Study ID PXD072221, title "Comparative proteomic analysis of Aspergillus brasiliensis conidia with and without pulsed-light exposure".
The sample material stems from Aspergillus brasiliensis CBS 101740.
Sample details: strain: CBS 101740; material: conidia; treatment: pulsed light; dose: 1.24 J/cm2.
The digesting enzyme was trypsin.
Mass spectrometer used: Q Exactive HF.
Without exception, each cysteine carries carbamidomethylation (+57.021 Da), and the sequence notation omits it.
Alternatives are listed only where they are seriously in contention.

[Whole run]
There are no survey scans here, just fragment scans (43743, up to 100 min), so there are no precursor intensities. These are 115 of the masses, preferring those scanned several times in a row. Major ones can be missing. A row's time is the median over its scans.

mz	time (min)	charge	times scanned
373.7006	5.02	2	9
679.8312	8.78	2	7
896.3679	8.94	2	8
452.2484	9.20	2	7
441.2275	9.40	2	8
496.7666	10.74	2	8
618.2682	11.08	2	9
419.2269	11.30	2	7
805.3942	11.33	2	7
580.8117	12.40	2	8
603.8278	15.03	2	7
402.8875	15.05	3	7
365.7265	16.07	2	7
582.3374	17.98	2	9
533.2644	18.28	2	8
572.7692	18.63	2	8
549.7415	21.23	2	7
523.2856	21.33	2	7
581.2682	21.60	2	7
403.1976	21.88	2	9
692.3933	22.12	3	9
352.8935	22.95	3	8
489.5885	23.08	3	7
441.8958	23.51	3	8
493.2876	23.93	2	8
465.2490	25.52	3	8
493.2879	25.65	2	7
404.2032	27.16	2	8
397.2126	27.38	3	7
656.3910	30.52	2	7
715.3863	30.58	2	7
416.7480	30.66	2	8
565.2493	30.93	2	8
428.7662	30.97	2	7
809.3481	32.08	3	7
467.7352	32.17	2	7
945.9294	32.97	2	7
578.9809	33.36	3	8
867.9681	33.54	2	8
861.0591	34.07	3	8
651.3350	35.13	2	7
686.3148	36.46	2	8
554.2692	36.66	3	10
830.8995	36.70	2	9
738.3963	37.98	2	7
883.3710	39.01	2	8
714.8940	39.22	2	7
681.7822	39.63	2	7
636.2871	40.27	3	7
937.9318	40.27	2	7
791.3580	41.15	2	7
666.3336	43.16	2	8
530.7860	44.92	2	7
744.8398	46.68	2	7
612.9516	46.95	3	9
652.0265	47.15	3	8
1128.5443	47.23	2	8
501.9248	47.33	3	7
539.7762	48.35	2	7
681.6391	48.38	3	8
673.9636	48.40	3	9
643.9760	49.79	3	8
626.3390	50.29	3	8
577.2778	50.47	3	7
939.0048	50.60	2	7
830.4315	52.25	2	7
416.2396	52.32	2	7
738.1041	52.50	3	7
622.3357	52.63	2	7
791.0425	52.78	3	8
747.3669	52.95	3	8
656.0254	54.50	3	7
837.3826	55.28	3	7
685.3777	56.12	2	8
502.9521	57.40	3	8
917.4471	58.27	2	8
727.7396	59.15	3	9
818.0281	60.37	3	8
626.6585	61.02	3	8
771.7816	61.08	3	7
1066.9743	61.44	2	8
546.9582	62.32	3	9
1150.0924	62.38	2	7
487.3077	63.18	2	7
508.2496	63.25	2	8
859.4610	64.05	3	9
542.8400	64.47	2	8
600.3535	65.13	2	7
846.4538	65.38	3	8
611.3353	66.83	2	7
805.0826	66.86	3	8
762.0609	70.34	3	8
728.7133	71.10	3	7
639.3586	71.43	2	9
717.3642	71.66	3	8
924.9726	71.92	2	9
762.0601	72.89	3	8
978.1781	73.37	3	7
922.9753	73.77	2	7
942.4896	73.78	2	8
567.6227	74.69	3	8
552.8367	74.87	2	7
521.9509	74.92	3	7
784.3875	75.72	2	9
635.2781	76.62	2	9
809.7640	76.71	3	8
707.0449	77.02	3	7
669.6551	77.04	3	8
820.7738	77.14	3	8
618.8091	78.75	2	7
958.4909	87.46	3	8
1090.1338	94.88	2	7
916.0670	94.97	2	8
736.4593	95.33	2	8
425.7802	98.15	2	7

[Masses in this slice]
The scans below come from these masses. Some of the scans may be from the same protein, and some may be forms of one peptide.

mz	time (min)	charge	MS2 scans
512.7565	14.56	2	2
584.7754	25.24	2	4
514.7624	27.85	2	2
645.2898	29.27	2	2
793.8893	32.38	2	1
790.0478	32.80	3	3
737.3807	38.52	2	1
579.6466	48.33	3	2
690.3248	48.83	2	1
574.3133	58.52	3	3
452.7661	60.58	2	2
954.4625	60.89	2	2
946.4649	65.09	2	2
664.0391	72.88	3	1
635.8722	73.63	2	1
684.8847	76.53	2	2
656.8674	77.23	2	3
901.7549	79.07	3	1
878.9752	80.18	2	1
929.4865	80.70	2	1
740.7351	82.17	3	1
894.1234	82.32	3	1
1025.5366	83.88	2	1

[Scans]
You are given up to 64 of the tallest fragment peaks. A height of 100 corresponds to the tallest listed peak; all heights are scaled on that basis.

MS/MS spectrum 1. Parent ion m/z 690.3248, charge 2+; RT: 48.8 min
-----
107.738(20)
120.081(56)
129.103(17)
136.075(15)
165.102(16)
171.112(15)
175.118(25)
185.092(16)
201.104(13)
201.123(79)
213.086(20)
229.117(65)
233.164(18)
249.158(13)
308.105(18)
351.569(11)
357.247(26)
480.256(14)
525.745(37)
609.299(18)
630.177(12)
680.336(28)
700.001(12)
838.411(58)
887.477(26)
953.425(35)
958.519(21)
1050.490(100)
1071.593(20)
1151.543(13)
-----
Rank 1: DLTPDSAAEFSAR
Probability: 0.99
From: NIPSNAP domain-containing protein (ASPBRDRAFT_51015, A0A1L9V348)
Fragment ions: [(1050.490, "y10"), (201.123, "a2"), (229.117, "b2"), (838.411, "y8"), (120.081, "imm F"), (525.745, "y10++"), (953.425, "y9"), (680.336, "y6"), (175.118, "y1"), (213.086, "internal-PD"), (609.299, "y5"), (185.092, "internal-PD-CO"), (480.256, "y4"), (1151.543, "y11")]

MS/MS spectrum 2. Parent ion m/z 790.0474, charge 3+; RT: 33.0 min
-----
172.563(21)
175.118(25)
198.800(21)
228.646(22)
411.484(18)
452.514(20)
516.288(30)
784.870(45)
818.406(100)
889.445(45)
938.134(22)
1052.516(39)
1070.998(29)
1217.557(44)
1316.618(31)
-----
Rank 1: GAVDETRPNYGGVYAGTGSNAGVR
Probability: 0.90
From: Pyruvate decarboxylase (ASPBRDRAFT_116396, A0A1L9UWP5)
Fragment ions: [(818.406, "y9"), (889.445, "y10"), (1217.557, "b12"), (1052.516, "y11"), (1316.618, "b13"), (516.288, "y5"), (1070.998, "y21++"), (175.118, "y1")]

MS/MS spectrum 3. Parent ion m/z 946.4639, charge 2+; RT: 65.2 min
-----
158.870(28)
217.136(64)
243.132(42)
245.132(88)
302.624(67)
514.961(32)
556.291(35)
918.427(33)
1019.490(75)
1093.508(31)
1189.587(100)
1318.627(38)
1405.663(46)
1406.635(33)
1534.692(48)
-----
Rank 1: LMIESEGITENVQSWR
Probability: 0.90
From: Zn(2)-C6 fungal-type domain-containing protein (ASPBRDRAFT_54896, A0A1L9UJ56)
Fragment ions: [(1189.587, "y10"), (245.132, "b2"), (1019.490, "y8"), (217.136, "a2"), (1534.692, "y13"), (1405.663, "y12"), (243.132, "internal-IE"), (1318.627, "y11"), (918.427, "y7")]

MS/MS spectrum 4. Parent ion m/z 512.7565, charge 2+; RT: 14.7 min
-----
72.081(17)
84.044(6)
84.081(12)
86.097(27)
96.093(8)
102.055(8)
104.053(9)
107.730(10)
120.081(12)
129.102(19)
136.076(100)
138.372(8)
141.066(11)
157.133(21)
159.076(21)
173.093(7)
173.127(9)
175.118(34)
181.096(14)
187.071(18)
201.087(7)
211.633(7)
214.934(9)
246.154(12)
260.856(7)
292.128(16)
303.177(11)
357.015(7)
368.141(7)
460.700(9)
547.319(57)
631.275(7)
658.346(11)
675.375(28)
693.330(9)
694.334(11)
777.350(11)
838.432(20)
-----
Rank 1: GEYQSTIAR
Probability: 0.99
From: Ribosome maturation protein SDO1/SBDS N-terminal domain-containing protein (ASPBRDRAFT_40953, A0A1L9UNG9)
Fragment ions: [(136.076, "imm Y"), (547.319, "y5"), (175.118, "y1"), (675.375, "y6"), (86.097, "imm L/I"), (159.076, "a2"), (838.432, "y7"), (187.071, "b2"), (292.128, "internal-YQ"), (246.154, "y2"), (658.346, "y6-NH3"), (102.055, "imm E"), (84.044, "imm E-H2O")]

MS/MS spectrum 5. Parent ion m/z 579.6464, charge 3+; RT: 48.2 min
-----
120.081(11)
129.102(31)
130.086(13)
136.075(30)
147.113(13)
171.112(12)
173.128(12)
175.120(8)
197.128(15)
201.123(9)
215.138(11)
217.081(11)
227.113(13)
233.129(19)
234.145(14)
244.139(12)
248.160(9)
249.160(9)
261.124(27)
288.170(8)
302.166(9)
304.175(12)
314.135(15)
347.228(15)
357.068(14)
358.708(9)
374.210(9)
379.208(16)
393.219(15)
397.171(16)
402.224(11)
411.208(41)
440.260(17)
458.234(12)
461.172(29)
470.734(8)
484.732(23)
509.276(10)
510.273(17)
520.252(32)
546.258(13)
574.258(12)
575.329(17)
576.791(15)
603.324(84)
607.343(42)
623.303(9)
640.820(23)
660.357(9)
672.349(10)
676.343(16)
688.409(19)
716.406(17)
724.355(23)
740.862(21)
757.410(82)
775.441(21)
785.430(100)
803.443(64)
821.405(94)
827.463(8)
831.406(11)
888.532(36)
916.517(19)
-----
Rank 1: SRPVYISLPTDM(ox)ITK
Probability: 0.99
From: Pyruvate decarboxylase (ASPBRDRAFT_116396, A0A1L9UWP5)
Fragment ions: [(785.430, "b7-H2O"), (821.405, "y7"), (603.324, "b5"), (757.410, "y7-CH4SO"), (803.443, "b7"), (411.208, "y7++"), (888.532, "a8"), (129.102, "y1-H2O"), (136.075, "imm Y"), (461.172, "internal-PTDM(ox)"), (261.124, "internal-M(ox)I"), (640.820, "y11-NH3++"), (724.355, "y6"), (775.441, "a7"), (688.409, "a6"), (916.517, "b8"), (716.406, "b6"), (440.260, "b4"), (575.329, "a5"), (379.208, "y7-CH4SO++"), (314.135, "internal-PTD"), (393.219, "b7-H2O++"), (197.128, "internal-PV"), (130.086, "y1-NH3"), (227.113, "b2-NH3"), (147.113, "y1"), (173.128, "internal-IS-CO"), (244.139, "b2"), (215.138, "internal-IT"), (402.224, "b7++"), (217.081, "internal-TD"), (248.160, "y2"), (623.303, "y5"), (358.708, "b6++"), (201.123, "internal-IS"), (302.166, "b5++"), (660.357, "y6-CH4SO")]

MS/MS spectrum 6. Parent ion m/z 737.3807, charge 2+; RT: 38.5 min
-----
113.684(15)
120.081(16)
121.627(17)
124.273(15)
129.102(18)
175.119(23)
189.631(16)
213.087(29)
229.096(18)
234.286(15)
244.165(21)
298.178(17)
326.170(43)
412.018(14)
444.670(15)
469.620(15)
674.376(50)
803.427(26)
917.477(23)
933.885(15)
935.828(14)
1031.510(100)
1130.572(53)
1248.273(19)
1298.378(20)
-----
Rank 1: ETIVNNESGEIIR
Probability: 0.99
From: GST C-terminal domain-containing protein (ASPBRDRAFT_200182, A0A1L9U7E3)
Fragment ions: [(1031.510, "y9"), (1130.572, "y10"), (674.376, "y6"), (326.170, "b3-H2O"), (213.087, "b2-H2O"), (803.427, "y7"), (175.119, "y1"), (917.477, "y8")]

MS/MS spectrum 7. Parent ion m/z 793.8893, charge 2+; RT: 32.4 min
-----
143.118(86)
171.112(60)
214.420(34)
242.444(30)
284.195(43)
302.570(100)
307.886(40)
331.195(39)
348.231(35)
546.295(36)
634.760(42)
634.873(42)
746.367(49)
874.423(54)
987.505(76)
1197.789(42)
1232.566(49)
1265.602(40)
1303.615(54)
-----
Rank 1: GIGDEQLQEASQSPK
Probability: 0.90
From: NIPSNAP domain-containing protein (ASPBRDRAFT_51015, A0A1L9V348)
Fragment ions: [(143.118, "a2"), (987.505, "y9"), (171.112, "b2"), (874.423, "y8"), (746.367, "y7"), (331.195, "y3"), (546.295, "y5")]

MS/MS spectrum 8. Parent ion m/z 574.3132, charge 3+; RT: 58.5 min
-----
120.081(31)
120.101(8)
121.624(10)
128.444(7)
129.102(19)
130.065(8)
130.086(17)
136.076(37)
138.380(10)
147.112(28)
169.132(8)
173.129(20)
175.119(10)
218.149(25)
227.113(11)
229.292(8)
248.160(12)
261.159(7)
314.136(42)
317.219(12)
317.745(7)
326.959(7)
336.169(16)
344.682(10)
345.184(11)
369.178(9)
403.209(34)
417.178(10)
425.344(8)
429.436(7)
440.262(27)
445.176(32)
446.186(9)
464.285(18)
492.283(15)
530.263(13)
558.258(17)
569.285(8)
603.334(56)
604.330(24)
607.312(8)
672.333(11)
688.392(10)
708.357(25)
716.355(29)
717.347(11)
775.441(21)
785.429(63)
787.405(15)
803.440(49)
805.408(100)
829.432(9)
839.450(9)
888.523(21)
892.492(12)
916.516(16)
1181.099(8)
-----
Compared with scan 5, this peptide measures about 16.00 Da lighter. The peaks in common include scan 5's b4, b7, b8, y1 and y2. Moved by the same mass, divided by the ion's charge: that scan's y5 to 607.312, y6 to 708.357, y7 to 805.408, y7++ to 403.209.
Rank 1: SRPVYISLPTDMITK
Probability: 0.99
From: Pyruvate decarboxylase (ASPBRDRAFT_116396, A0A1L9UWP5)
Fragment ions: [(805.408, "y7"), (785.429, "b7-H2O"), (803.440, "b7"), (314.136, "internal-PTD"), (136.076, "imm Y"), (403.209, "y7++"), (445.176, "internal-PTDM"), (147.112, "y1"), (440.262, "b4"), (708.357, "y6"), (775.441, "a7"), (888.523, "a8"), (129.102, "y1-H2O"), (558.258, "internal-PTDMI"), (130.086, "y1-NH3"), (916.516, "b8"), (787.405, "y7-H2O"), (492.283, "y4"), (248.160, "y2"), (227.113, "b2-NH3"), (672.333, "b12-NH3++"), (607.312, "y5")]

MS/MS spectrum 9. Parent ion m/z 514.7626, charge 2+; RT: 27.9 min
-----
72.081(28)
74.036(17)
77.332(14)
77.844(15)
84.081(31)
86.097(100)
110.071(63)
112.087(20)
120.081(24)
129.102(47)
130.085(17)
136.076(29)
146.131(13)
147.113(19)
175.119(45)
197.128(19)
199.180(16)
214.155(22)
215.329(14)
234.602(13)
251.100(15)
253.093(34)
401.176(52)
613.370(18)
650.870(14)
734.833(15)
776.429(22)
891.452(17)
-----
Rank 1: HDYPLIDR
Probability: 0.80
From: GST C-terminal domain-containing protein (ASPBRDRAFT_200182, A0A1L9U7E3), if the peptide is right
Fragment ions: [(86.097, "imm L/I"), (110.071, "imm H"), (175.119, "y1"), (253.093, "b2"), (136.076, "imm Y"), (776.429, "y6"), (112.087, "imm R-NH3"), (613.370, "y5"), (891.452, "y7")]

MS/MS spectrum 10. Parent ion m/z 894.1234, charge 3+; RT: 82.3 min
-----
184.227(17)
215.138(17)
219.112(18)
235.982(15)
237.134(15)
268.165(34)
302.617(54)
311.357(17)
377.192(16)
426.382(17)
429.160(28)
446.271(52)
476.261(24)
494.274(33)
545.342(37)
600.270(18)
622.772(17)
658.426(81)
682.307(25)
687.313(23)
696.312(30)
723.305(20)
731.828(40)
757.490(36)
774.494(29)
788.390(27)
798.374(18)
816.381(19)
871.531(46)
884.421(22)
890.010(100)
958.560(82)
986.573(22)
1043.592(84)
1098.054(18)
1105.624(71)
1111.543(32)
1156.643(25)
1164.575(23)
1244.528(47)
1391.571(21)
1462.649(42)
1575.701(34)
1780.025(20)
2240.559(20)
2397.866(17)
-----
Rank 1: ETNSERVPSEDFALFSNVLVGTIR
Probability: 0.90
From: PCI domain-containing protein (ASPBRDRAFT_43474, A0A1L9UKM1)
Fragment ions: [(958.560, "y9"), (658.426, "y6"), (1105.624, "y10"), (446.271, "y4"), (1244.528, "b11"), (871.531, "y8"), (1462.649, "b13"), (731.828, "b13++"), (545.342, "y5"), (757.490, "y7"), (1575.701, "b14"), (696.312, "b12++"), (429.160, "internal-PSED"), (788.390, "a7"), (687.313, "b12-H2O++"), (723.305, "b13-NH3++"), (816.381, "b7"), (798.374, "b7-H2O"), (219.112, "internal-FA"), (622.772, "b11++"), (215.138, "internal-TI")]

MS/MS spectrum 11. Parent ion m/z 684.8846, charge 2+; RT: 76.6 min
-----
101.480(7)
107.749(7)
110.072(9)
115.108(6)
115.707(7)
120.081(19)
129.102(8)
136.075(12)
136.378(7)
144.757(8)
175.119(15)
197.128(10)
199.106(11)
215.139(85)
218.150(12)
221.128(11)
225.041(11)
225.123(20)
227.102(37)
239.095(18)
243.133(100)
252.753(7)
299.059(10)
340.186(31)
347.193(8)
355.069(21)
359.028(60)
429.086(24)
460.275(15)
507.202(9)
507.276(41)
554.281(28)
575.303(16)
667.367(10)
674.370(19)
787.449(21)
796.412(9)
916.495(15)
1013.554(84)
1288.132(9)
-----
Rank 1: ELIPEIVDIEAK
Probability: 0.99
From: NAD(P)-binding domain-containing protein (ASPBRDRAFT_46826, A0A1L9UAC9)
Fragment ions: [(243.133, "b2"), (215.139, "a2"), (1013.554, "y9"), (507.276, "y9++"), (227.102, "internal-PE"), (340.186, "internal-IPE"), (554.281, "internal-PEIVD"), (787.449, "y7"), (225.123, "b2-H2O"), (674.370, "y6"), (575.303, "y5"), (916.495, "y8"), (460.275, "y4"), (218.150, "y2"), (199.106, "internal-PE-CO"), (667.367, "internal-PEIVDI"), (129.102, "y1-H2O"), (347.193, "y3")]

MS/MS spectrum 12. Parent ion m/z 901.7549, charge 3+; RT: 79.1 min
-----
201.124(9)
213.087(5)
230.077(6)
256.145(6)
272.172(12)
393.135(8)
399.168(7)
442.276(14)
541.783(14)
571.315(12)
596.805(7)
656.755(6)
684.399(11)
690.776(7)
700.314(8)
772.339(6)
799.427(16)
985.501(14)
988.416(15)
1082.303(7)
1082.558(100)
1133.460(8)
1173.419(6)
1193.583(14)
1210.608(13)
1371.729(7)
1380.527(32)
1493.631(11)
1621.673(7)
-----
Rank 1: YIHGWDESYNDIQPWDIEGLPR
Probability: 0.99
From: Pyruvate decarboxylase (ASPBRDRAFT_116396, A0A1L9UWP5)
Fragment ions: [(1082.558, "y9"), (1380.527, "b11"), (799.427, "y7"), (988.416, "b8"), (442.276, "y4"), (1193.583, "y10-NH3"), (985.501, "y8"), (541.783, "y9++"), (1210.608, "y10"), (272.172, "y2"), (571.315, "y5"), (1493.631, "b12"), (684.399, "y6"), (1133.460, "b9-H2O"), (1621.673, "b13"), (690.776, "b11++"), (596.805, "y10-H2O++"), (772.339, "b6"), (230.077, "internal-ND")]

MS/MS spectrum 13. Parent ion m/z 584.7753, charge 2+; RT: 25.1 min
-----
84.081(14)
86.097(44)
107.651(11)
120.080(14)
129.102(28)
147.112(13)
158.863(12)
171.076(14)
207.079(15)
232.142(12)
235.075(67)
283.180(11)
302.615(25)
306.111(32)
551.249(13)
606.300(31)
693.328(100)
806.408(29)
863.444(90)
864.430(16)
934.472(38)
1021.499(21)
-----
Rank 1: M(ox)SAGISCTLGR
Probability: 0.99
From: Pyruvate decarboxylase (ASPBRDRAFT_116396, A0A1L9UWP5)
Fragment ions: [(693.328, "y6"), (863.444, "y8"), (235.075, "b2"), (86.097, "imm L/I"), (934.472, "y9"), (306.111, "b3"), (606.300, "y5"), (806.408, "y7"), (1021.499, "y10"), (207.079, "a2"), (171.076, "b2-CH4SO"), (232.142, "y2")]

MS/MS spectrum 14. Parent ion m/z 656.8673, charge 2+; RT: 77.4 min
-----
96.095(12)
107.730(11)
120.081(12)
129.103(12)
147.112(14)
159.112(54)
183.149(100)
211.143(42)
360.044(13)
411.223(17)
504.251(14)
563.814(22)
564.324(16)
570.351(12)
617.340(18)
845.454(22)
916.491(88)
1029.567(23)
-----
Rank 1: SVPLAEVLNGWK
Probability: 0.99
From: Ribosome maturation protein SDO1/SBDS N-terminal domain-containing protein (ASPBRDRAFT_40953, A0A1L9UNG9)
Fragment ions: [(183.149, "internal-PL-CO"), (916.491, "y8"), (159.112, "a2"), (211.143, "internal-PL"), (1029.567, "y9"), (563.814, "y10++"), (845.454, "y7"), (617.340, "y5"), (411.223, "internal-PLAE"), (147.112, "y1"), (504.251, "y4"), (129.103, "y1-H2O")]

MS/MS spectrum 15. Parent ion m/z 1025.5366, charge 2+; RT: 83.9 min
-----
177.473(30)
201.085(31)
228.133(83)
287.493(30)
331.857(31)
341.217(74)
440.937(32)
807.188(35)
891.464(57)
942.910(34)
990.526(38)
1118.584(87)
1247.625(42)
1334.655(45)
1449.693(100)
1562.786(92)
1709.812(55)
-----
Rank 1: NLLFLDSEGAVIEFAQQR
Probability: 0.99
From: PCI domain-containing protein (ASPBRDRAFT_43474, A0A1L9UKM1)
Fragment ions: [(1449.693, "y13"), (1562.786, "y14"), (1118.584, "y10"), (228.133, "b2"), (341.217, "b3"), (891.464, "y7"), (1334.655, "y12"), (1247.625, "y11"), (990.526, "y8")]

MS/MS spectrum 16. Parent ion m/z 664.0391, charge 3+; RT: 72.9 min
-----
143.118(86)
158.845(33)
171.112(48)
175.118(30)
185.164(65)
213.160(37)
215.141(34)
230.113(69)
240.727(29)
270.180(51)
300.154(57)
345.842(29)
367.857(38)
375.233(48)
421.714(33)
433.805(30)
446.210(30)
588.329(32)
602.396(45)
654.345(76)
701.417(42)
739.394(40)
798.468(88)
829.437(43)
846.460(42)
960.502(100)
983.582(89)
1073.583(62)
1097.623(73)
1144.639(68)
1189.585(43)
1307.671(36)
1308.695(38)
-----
Rank 1: GLVLEGLYALNEDKVSIR picked at isotope +1
Probability: 0.99
From: Vacuolar ATP synthase subunit E (ASPBRDRAFT_645498, A0A1L9UE29)
Fragment ions: [(960.502, "y8"), (143.118, "a2"), (654.345, "y11++"), (1144.639, "y10"), (1073.583, "y9"), (300.154, "internal-LEG"), (270.180, "b3"), (171.112, "b2"), (375.233, "y3"), (602.396, "y5"), (829.437, "y7-NH3"), (846.460, "y7"), (739.394, "y13++"), (1307.671, "y11"), (175.118, "y1")]

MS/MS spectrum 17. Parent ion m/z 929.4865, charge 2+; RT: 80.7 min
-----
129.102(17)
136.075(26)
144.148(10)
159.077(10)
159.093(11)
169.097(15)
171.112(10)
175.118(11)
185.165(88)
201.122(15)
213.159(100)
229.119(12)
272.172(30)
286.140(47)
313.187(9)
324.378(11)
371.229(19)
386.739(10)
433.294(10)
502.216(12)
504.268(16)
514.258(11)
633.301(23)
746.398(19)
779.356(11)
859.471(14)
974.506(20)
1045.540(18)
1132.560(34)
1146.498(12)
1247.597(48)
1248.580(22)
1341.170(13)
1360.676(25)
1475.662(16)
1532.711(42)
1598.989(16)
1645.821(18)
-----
Rank 1: IVLGDLDSADIIEEEVK
Probability: 0.99
From: NAD(P)-binding domain-containing protein (ASPBRDRAFT_46826, A0A1L9UAC9)
Fragment ions: [(213.159, "b2"), (185.165, "a2"), (1247.597, "y11"), (286.140, "internal-LGD"), (1532.711, "y14"), (1132.560, "y10"), (1360.676, "y12"), (633.301, "y5"), (974.506, "y8"), (746.398, "y6"), (1045.540, "y9"), (1645.821, "y15"), (129.102, "y1-H2O"), (504.268, "y4"), (201.122, "internal-DL-CO"), (859.471, "y7"), (229.119, "internal-DL"), (171.112, "internal-LG"), (159.077, "internal-SA")]

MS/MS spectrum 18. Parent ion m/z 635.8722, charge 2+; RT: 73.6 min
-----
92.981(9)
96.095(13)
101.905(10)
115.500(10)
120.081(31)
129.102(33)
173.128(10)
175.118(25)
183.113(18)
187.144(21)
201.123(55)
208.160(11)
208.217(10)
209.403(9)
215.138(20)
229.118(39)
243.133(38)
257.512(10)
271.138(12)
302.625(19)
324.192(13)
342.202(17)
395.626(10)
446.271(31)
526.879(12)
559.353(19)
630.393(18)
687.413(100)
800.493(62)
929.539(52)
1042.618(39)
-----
Rank 1: EVLELGALASIR
Probability: 0.99
From: PCI domain-containing protein (ASPBRDRAFT_43474, A0A1L9UKM1)
Fragment ions: [(687.413, "y7"), (800.493, "y8"), (201.123, "a2"), (929.539, "y9"), (229.118, "b2"), (1042.618, "y10"), (243.133, "internal-LE"), (446.271, "y4"), (175.118, "y1"), (215.138, "internal-LE-CO"), (559.353, "y5"), (630.393, "y6"), (342.202, "b3"), (324.192, "b3-H2O")]

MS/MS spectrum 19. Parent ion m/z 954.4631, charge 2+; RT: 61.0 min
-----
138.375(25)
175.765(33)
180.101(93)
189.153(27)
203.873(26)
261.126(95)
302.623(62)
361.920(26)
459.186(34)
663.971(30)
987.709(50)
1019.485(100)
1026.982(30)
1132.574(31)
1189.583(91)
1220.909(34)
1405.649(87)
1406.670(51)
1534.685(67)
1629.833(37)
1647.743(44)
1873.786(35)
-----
Compared with scan 3, the neutral mass is about 16.00 Da heavier. Recurring here: that scan's y8, y10, y12 and y13. Shifted by that mass: scan 3's b2 to 261.126.
Rank 1: LM(ox)IESEGITENVQSWR
Probability: 0.90
From: Zn(2)-C6 fungal-type domain-containing protein (ASPBRDRAFT_54896, A0A1L9UJ56)
Fragment ions: [(1019.485, "y8"), (261.126, "b2"), (1189.583, "y10"), (1405.649, "y12"), (1534.685, "y13"), (1132.574, "y9")]

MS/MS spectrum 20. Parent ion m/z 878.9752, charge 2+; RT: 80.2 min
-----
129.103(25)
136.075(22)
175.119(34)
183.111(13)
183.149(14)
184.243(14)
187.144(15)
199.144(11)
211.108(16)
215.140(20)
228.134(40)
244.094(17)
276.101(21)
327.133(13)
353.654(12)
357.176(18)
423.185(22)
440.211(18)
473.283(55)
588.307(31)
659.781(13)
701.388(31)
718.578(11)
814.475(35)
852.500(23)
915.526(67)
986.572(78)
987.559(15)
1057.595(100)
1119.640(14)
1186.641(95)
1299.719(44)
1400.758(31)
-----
Rank 1: LNETLEAATLIDNAIR
Probability: 0.99
From: Pyruvate decarboxylase (ASPBRDRAFT_116396, A0A1L9UWP5)
Fragment ions: [(1057.595, "y10"), (1186.641, "y11"), (986.572, "y9"), (915.526, "y8"), (473.283, "y4"), (1299.719, "y12"), (228.134, "b2"), (814.475, "y7"), (175.119, "y1"), (588.307, "y5"), (1400.758, "y13"), (701.388, "y6"), (215.140, "internal-TL"), (357.176, "b3"), (440.211, "b4-H2O"), (244.094, "internal-NE"), (211.108, "b2-NH3"), (187.144, "internal-TL-CO")]

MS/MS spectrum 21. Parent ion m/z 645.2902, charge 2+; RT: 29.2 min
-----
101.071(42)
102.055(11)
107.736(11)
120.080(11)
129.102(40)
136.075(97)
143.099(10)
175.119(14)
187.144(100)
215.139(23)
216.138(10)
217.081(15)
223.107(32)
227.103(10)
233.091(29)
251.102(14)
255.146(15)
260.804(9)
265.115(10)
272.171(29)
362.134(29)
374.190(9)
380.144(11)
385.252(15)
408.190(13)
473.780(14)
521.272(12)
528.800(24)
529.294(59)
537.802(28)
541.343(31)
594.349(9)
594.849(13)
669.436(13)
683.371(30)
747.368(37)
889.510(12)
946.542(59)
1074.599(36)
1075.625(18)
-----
Rank 1: YSEYPEINM(ox)K
Probability: 0.99
From: Pyruvate decarboxylase (ASPBRDRAFT_116396, A0A1L9UWP5)
Fragment ions: [(136.075, "imm Y"), (129.102, "y1-H2O"), (747.368, "y6"), (223.107, "a2"), (683.371, "y6-CH4SO"), (362.134, "b3-H2O"), (233.091, "b2-H2O"), (251.102, "b2"), (408.190, "y3"), (521.272, "y4"), (380.144, "b3"), (102.055, "imm E"), (374.190, "y6++")]

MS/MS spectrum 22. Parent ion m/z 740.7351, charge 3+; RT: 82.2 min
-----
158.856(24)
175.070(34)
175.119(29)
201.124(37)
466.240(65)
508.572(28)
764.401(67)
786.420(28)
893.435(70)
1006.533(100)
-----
Rank 1: SEKDILVASGTIIENAIGYAR
Probability: 0.90
From: PCI domain-containing protein (ASPBRDRAFT_43474, A0A1L9UKM1)
Fragment ions: [(1006.533, "y9"), (893.435, "y8"), (764.401, "y7"), (466.240, "y4"), (175.119, "y1")]

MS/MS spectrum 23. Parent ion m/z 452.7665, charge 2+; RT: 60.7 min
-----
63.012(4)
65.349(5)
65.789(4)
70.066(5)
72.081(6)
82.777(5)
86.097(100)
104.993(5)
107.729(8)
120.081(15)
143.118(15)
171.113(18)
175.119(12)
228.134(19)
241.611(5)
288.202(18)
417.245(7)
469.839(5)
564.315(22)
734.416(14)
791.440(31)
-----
Rank 1: LGGLFELR
Probability: 0.99
From: NIPSNAP domain-containing protein (ASPBRDRAFT_51015, A0A1L9V348)
Fragment ions: [(86.097, "imm L/I"), (791.440, "y7"), (564.315, "y4"), (228.134, "b3"), (288.202, "y2"), (171.113, "b2"), (143.118, "a2"), (120.081, "imm F"), (734.416, "y6"), (175.119, "y1"), (417.245, "y3")]

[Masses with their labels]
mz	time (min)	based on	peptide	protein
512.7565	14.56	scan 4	GEYQSTIAR	Ribosome maturation protein SDO1/SBDS N-terminal domain-containing protein (A0A1L9UNG9)
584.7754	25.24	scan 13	M(ox)SAGISCTLGR	Pyruvate decarboxylase (A0A1L9UWP5)
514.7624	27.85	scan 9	HDYPLIDR (uncertain)	GST C-terminal domain-containing protein (A0A1L9U7E3), if the peptide is right
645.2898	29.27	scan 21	YSEYPEINM(ox)K	Pyruvate decarboxylase (A0A1L9UWP5)
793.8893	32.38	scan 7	GIGDEQLQEASQSPK	NIPSNAP domain-containing protein (A0A1L9V348)
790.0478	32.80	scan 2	GAVDETRPNYGGVYAGTGSNAGVR	Pyruvate decarboxylase (A0A1L9UWP5)
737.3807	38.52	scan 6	ETIVNNESGEIIR	GST C-terminal domain-containing protein (A0A1L9U7E3)
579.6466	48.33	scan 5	SRPVYISLPTDM(ox)ITK	Pyruvate decarboxylase (A0A1L9UWP5)
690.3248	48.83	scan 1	DLTPDSAAEFSAR	NIPSNAP domain-containing protein (A0A1L9V348)
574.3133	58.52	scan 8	SRPVYISLPTDMITK	Pyruvate decarboxylase (A0A1L9UWP5)
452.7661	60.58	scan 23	LGGLFELR	NIPSNAP domain-containing protein (A0A1L9V348)
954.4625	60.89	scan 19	LM(ox)IESEGITENVQSWR	Zn(2)-C6 fungal-type domain-containing protein (A0A1L9UJ56)
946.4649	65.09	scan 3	LMIESEGITENVQSWR	Zn(2)-C6 fungal-type domain-containing protein (A0A1L9UJ56)
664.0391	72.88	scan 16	GLVLEGLYALNEDKVSIR picked at isotope +1	Vacuolar ATP synthase subunit E (A0A1L9UE29)
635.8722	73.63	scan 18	EVLELGALASIR	PCI domain-containing protein (A0A1L9UKM1)
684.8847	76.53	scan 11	ELIPEIVDIEAK	NAD(P)-binding domain-containing protein (A0A1L9UAC9)
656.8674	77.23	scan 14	SVPLAEVLNGWK	Ribosome maturation protein SDO1/SBDS N-terminal domain-containing protein (A0A1L9UNG9)
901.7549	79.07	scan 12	YIHGWDESYNDIQPWDIEGLPR	Pyruvate decarboxylase (A0A1L9UWP5)
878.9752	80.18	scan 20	LNETLEAATLIDNAIR	Pyruvate decarboxylase (A0A1L9UWP5)
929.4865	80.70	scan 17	IVLGDLDSADIIEEEVK	NAD(P)-binding domain-containing protein (A0A1L9UAC9)
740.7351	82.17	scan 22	SEKDILVASGTIIENAIGYAR	PCI domain-containing protein (A0A1L9UKM1)
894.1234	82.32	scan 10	ETNSERVPSEDFALFSNVLVGTIR	PCI domain-containing protein (A0A1L9UKM1)
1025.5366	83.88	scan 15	NLLFLDSEGAVIEFAQQR	PCI domain-containing protein (A0A1L9UKM1)

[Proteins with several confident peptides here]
- Scans 1, 7 and 23: 3 peptides of NIPSNAP domain-containing protein (ASPBRDRAFT_51015, A0A1L9V348). These scans cover residues 31-43, 125-139 and 283-290 of its 386 residues.
- Scans 2, 5, 8, 12, 13, 20 and 21: 6 peptides of Pyruvate decarboxylase (ASPBRDRAFT_116396, A0A1L9UWP5). These scans cover residues 137-163, 169-183, 259-282, 327-336 and 486-507 of its 569 residues.
- Scans 4 and 14: 2 peptides of Ribosome maturation protein SDO1/SBDS N-terminal domain-containing protein (ASPBRDRAFT_40953, A0A1L9UNG9). These scans cover residues 38-49 and 90-98 of its 113 residues.
- Scans 10, 15, 18 and 22: 4 peptides of PCI domain-containing protein (ASPBRDRAFT_43474, A0A1L9UKM1). These scans cover residues 57-68, 170-193, 214-231 and 252-272 of its 278 residues.
- Scans 11 and 17: 2 peptides of NAD(P)-binding domain-containing protein (ASPBRDRAFT_46826, A0A1L9UAC9). These scans cover residues 54-70 and 326-337 of its 342 residues.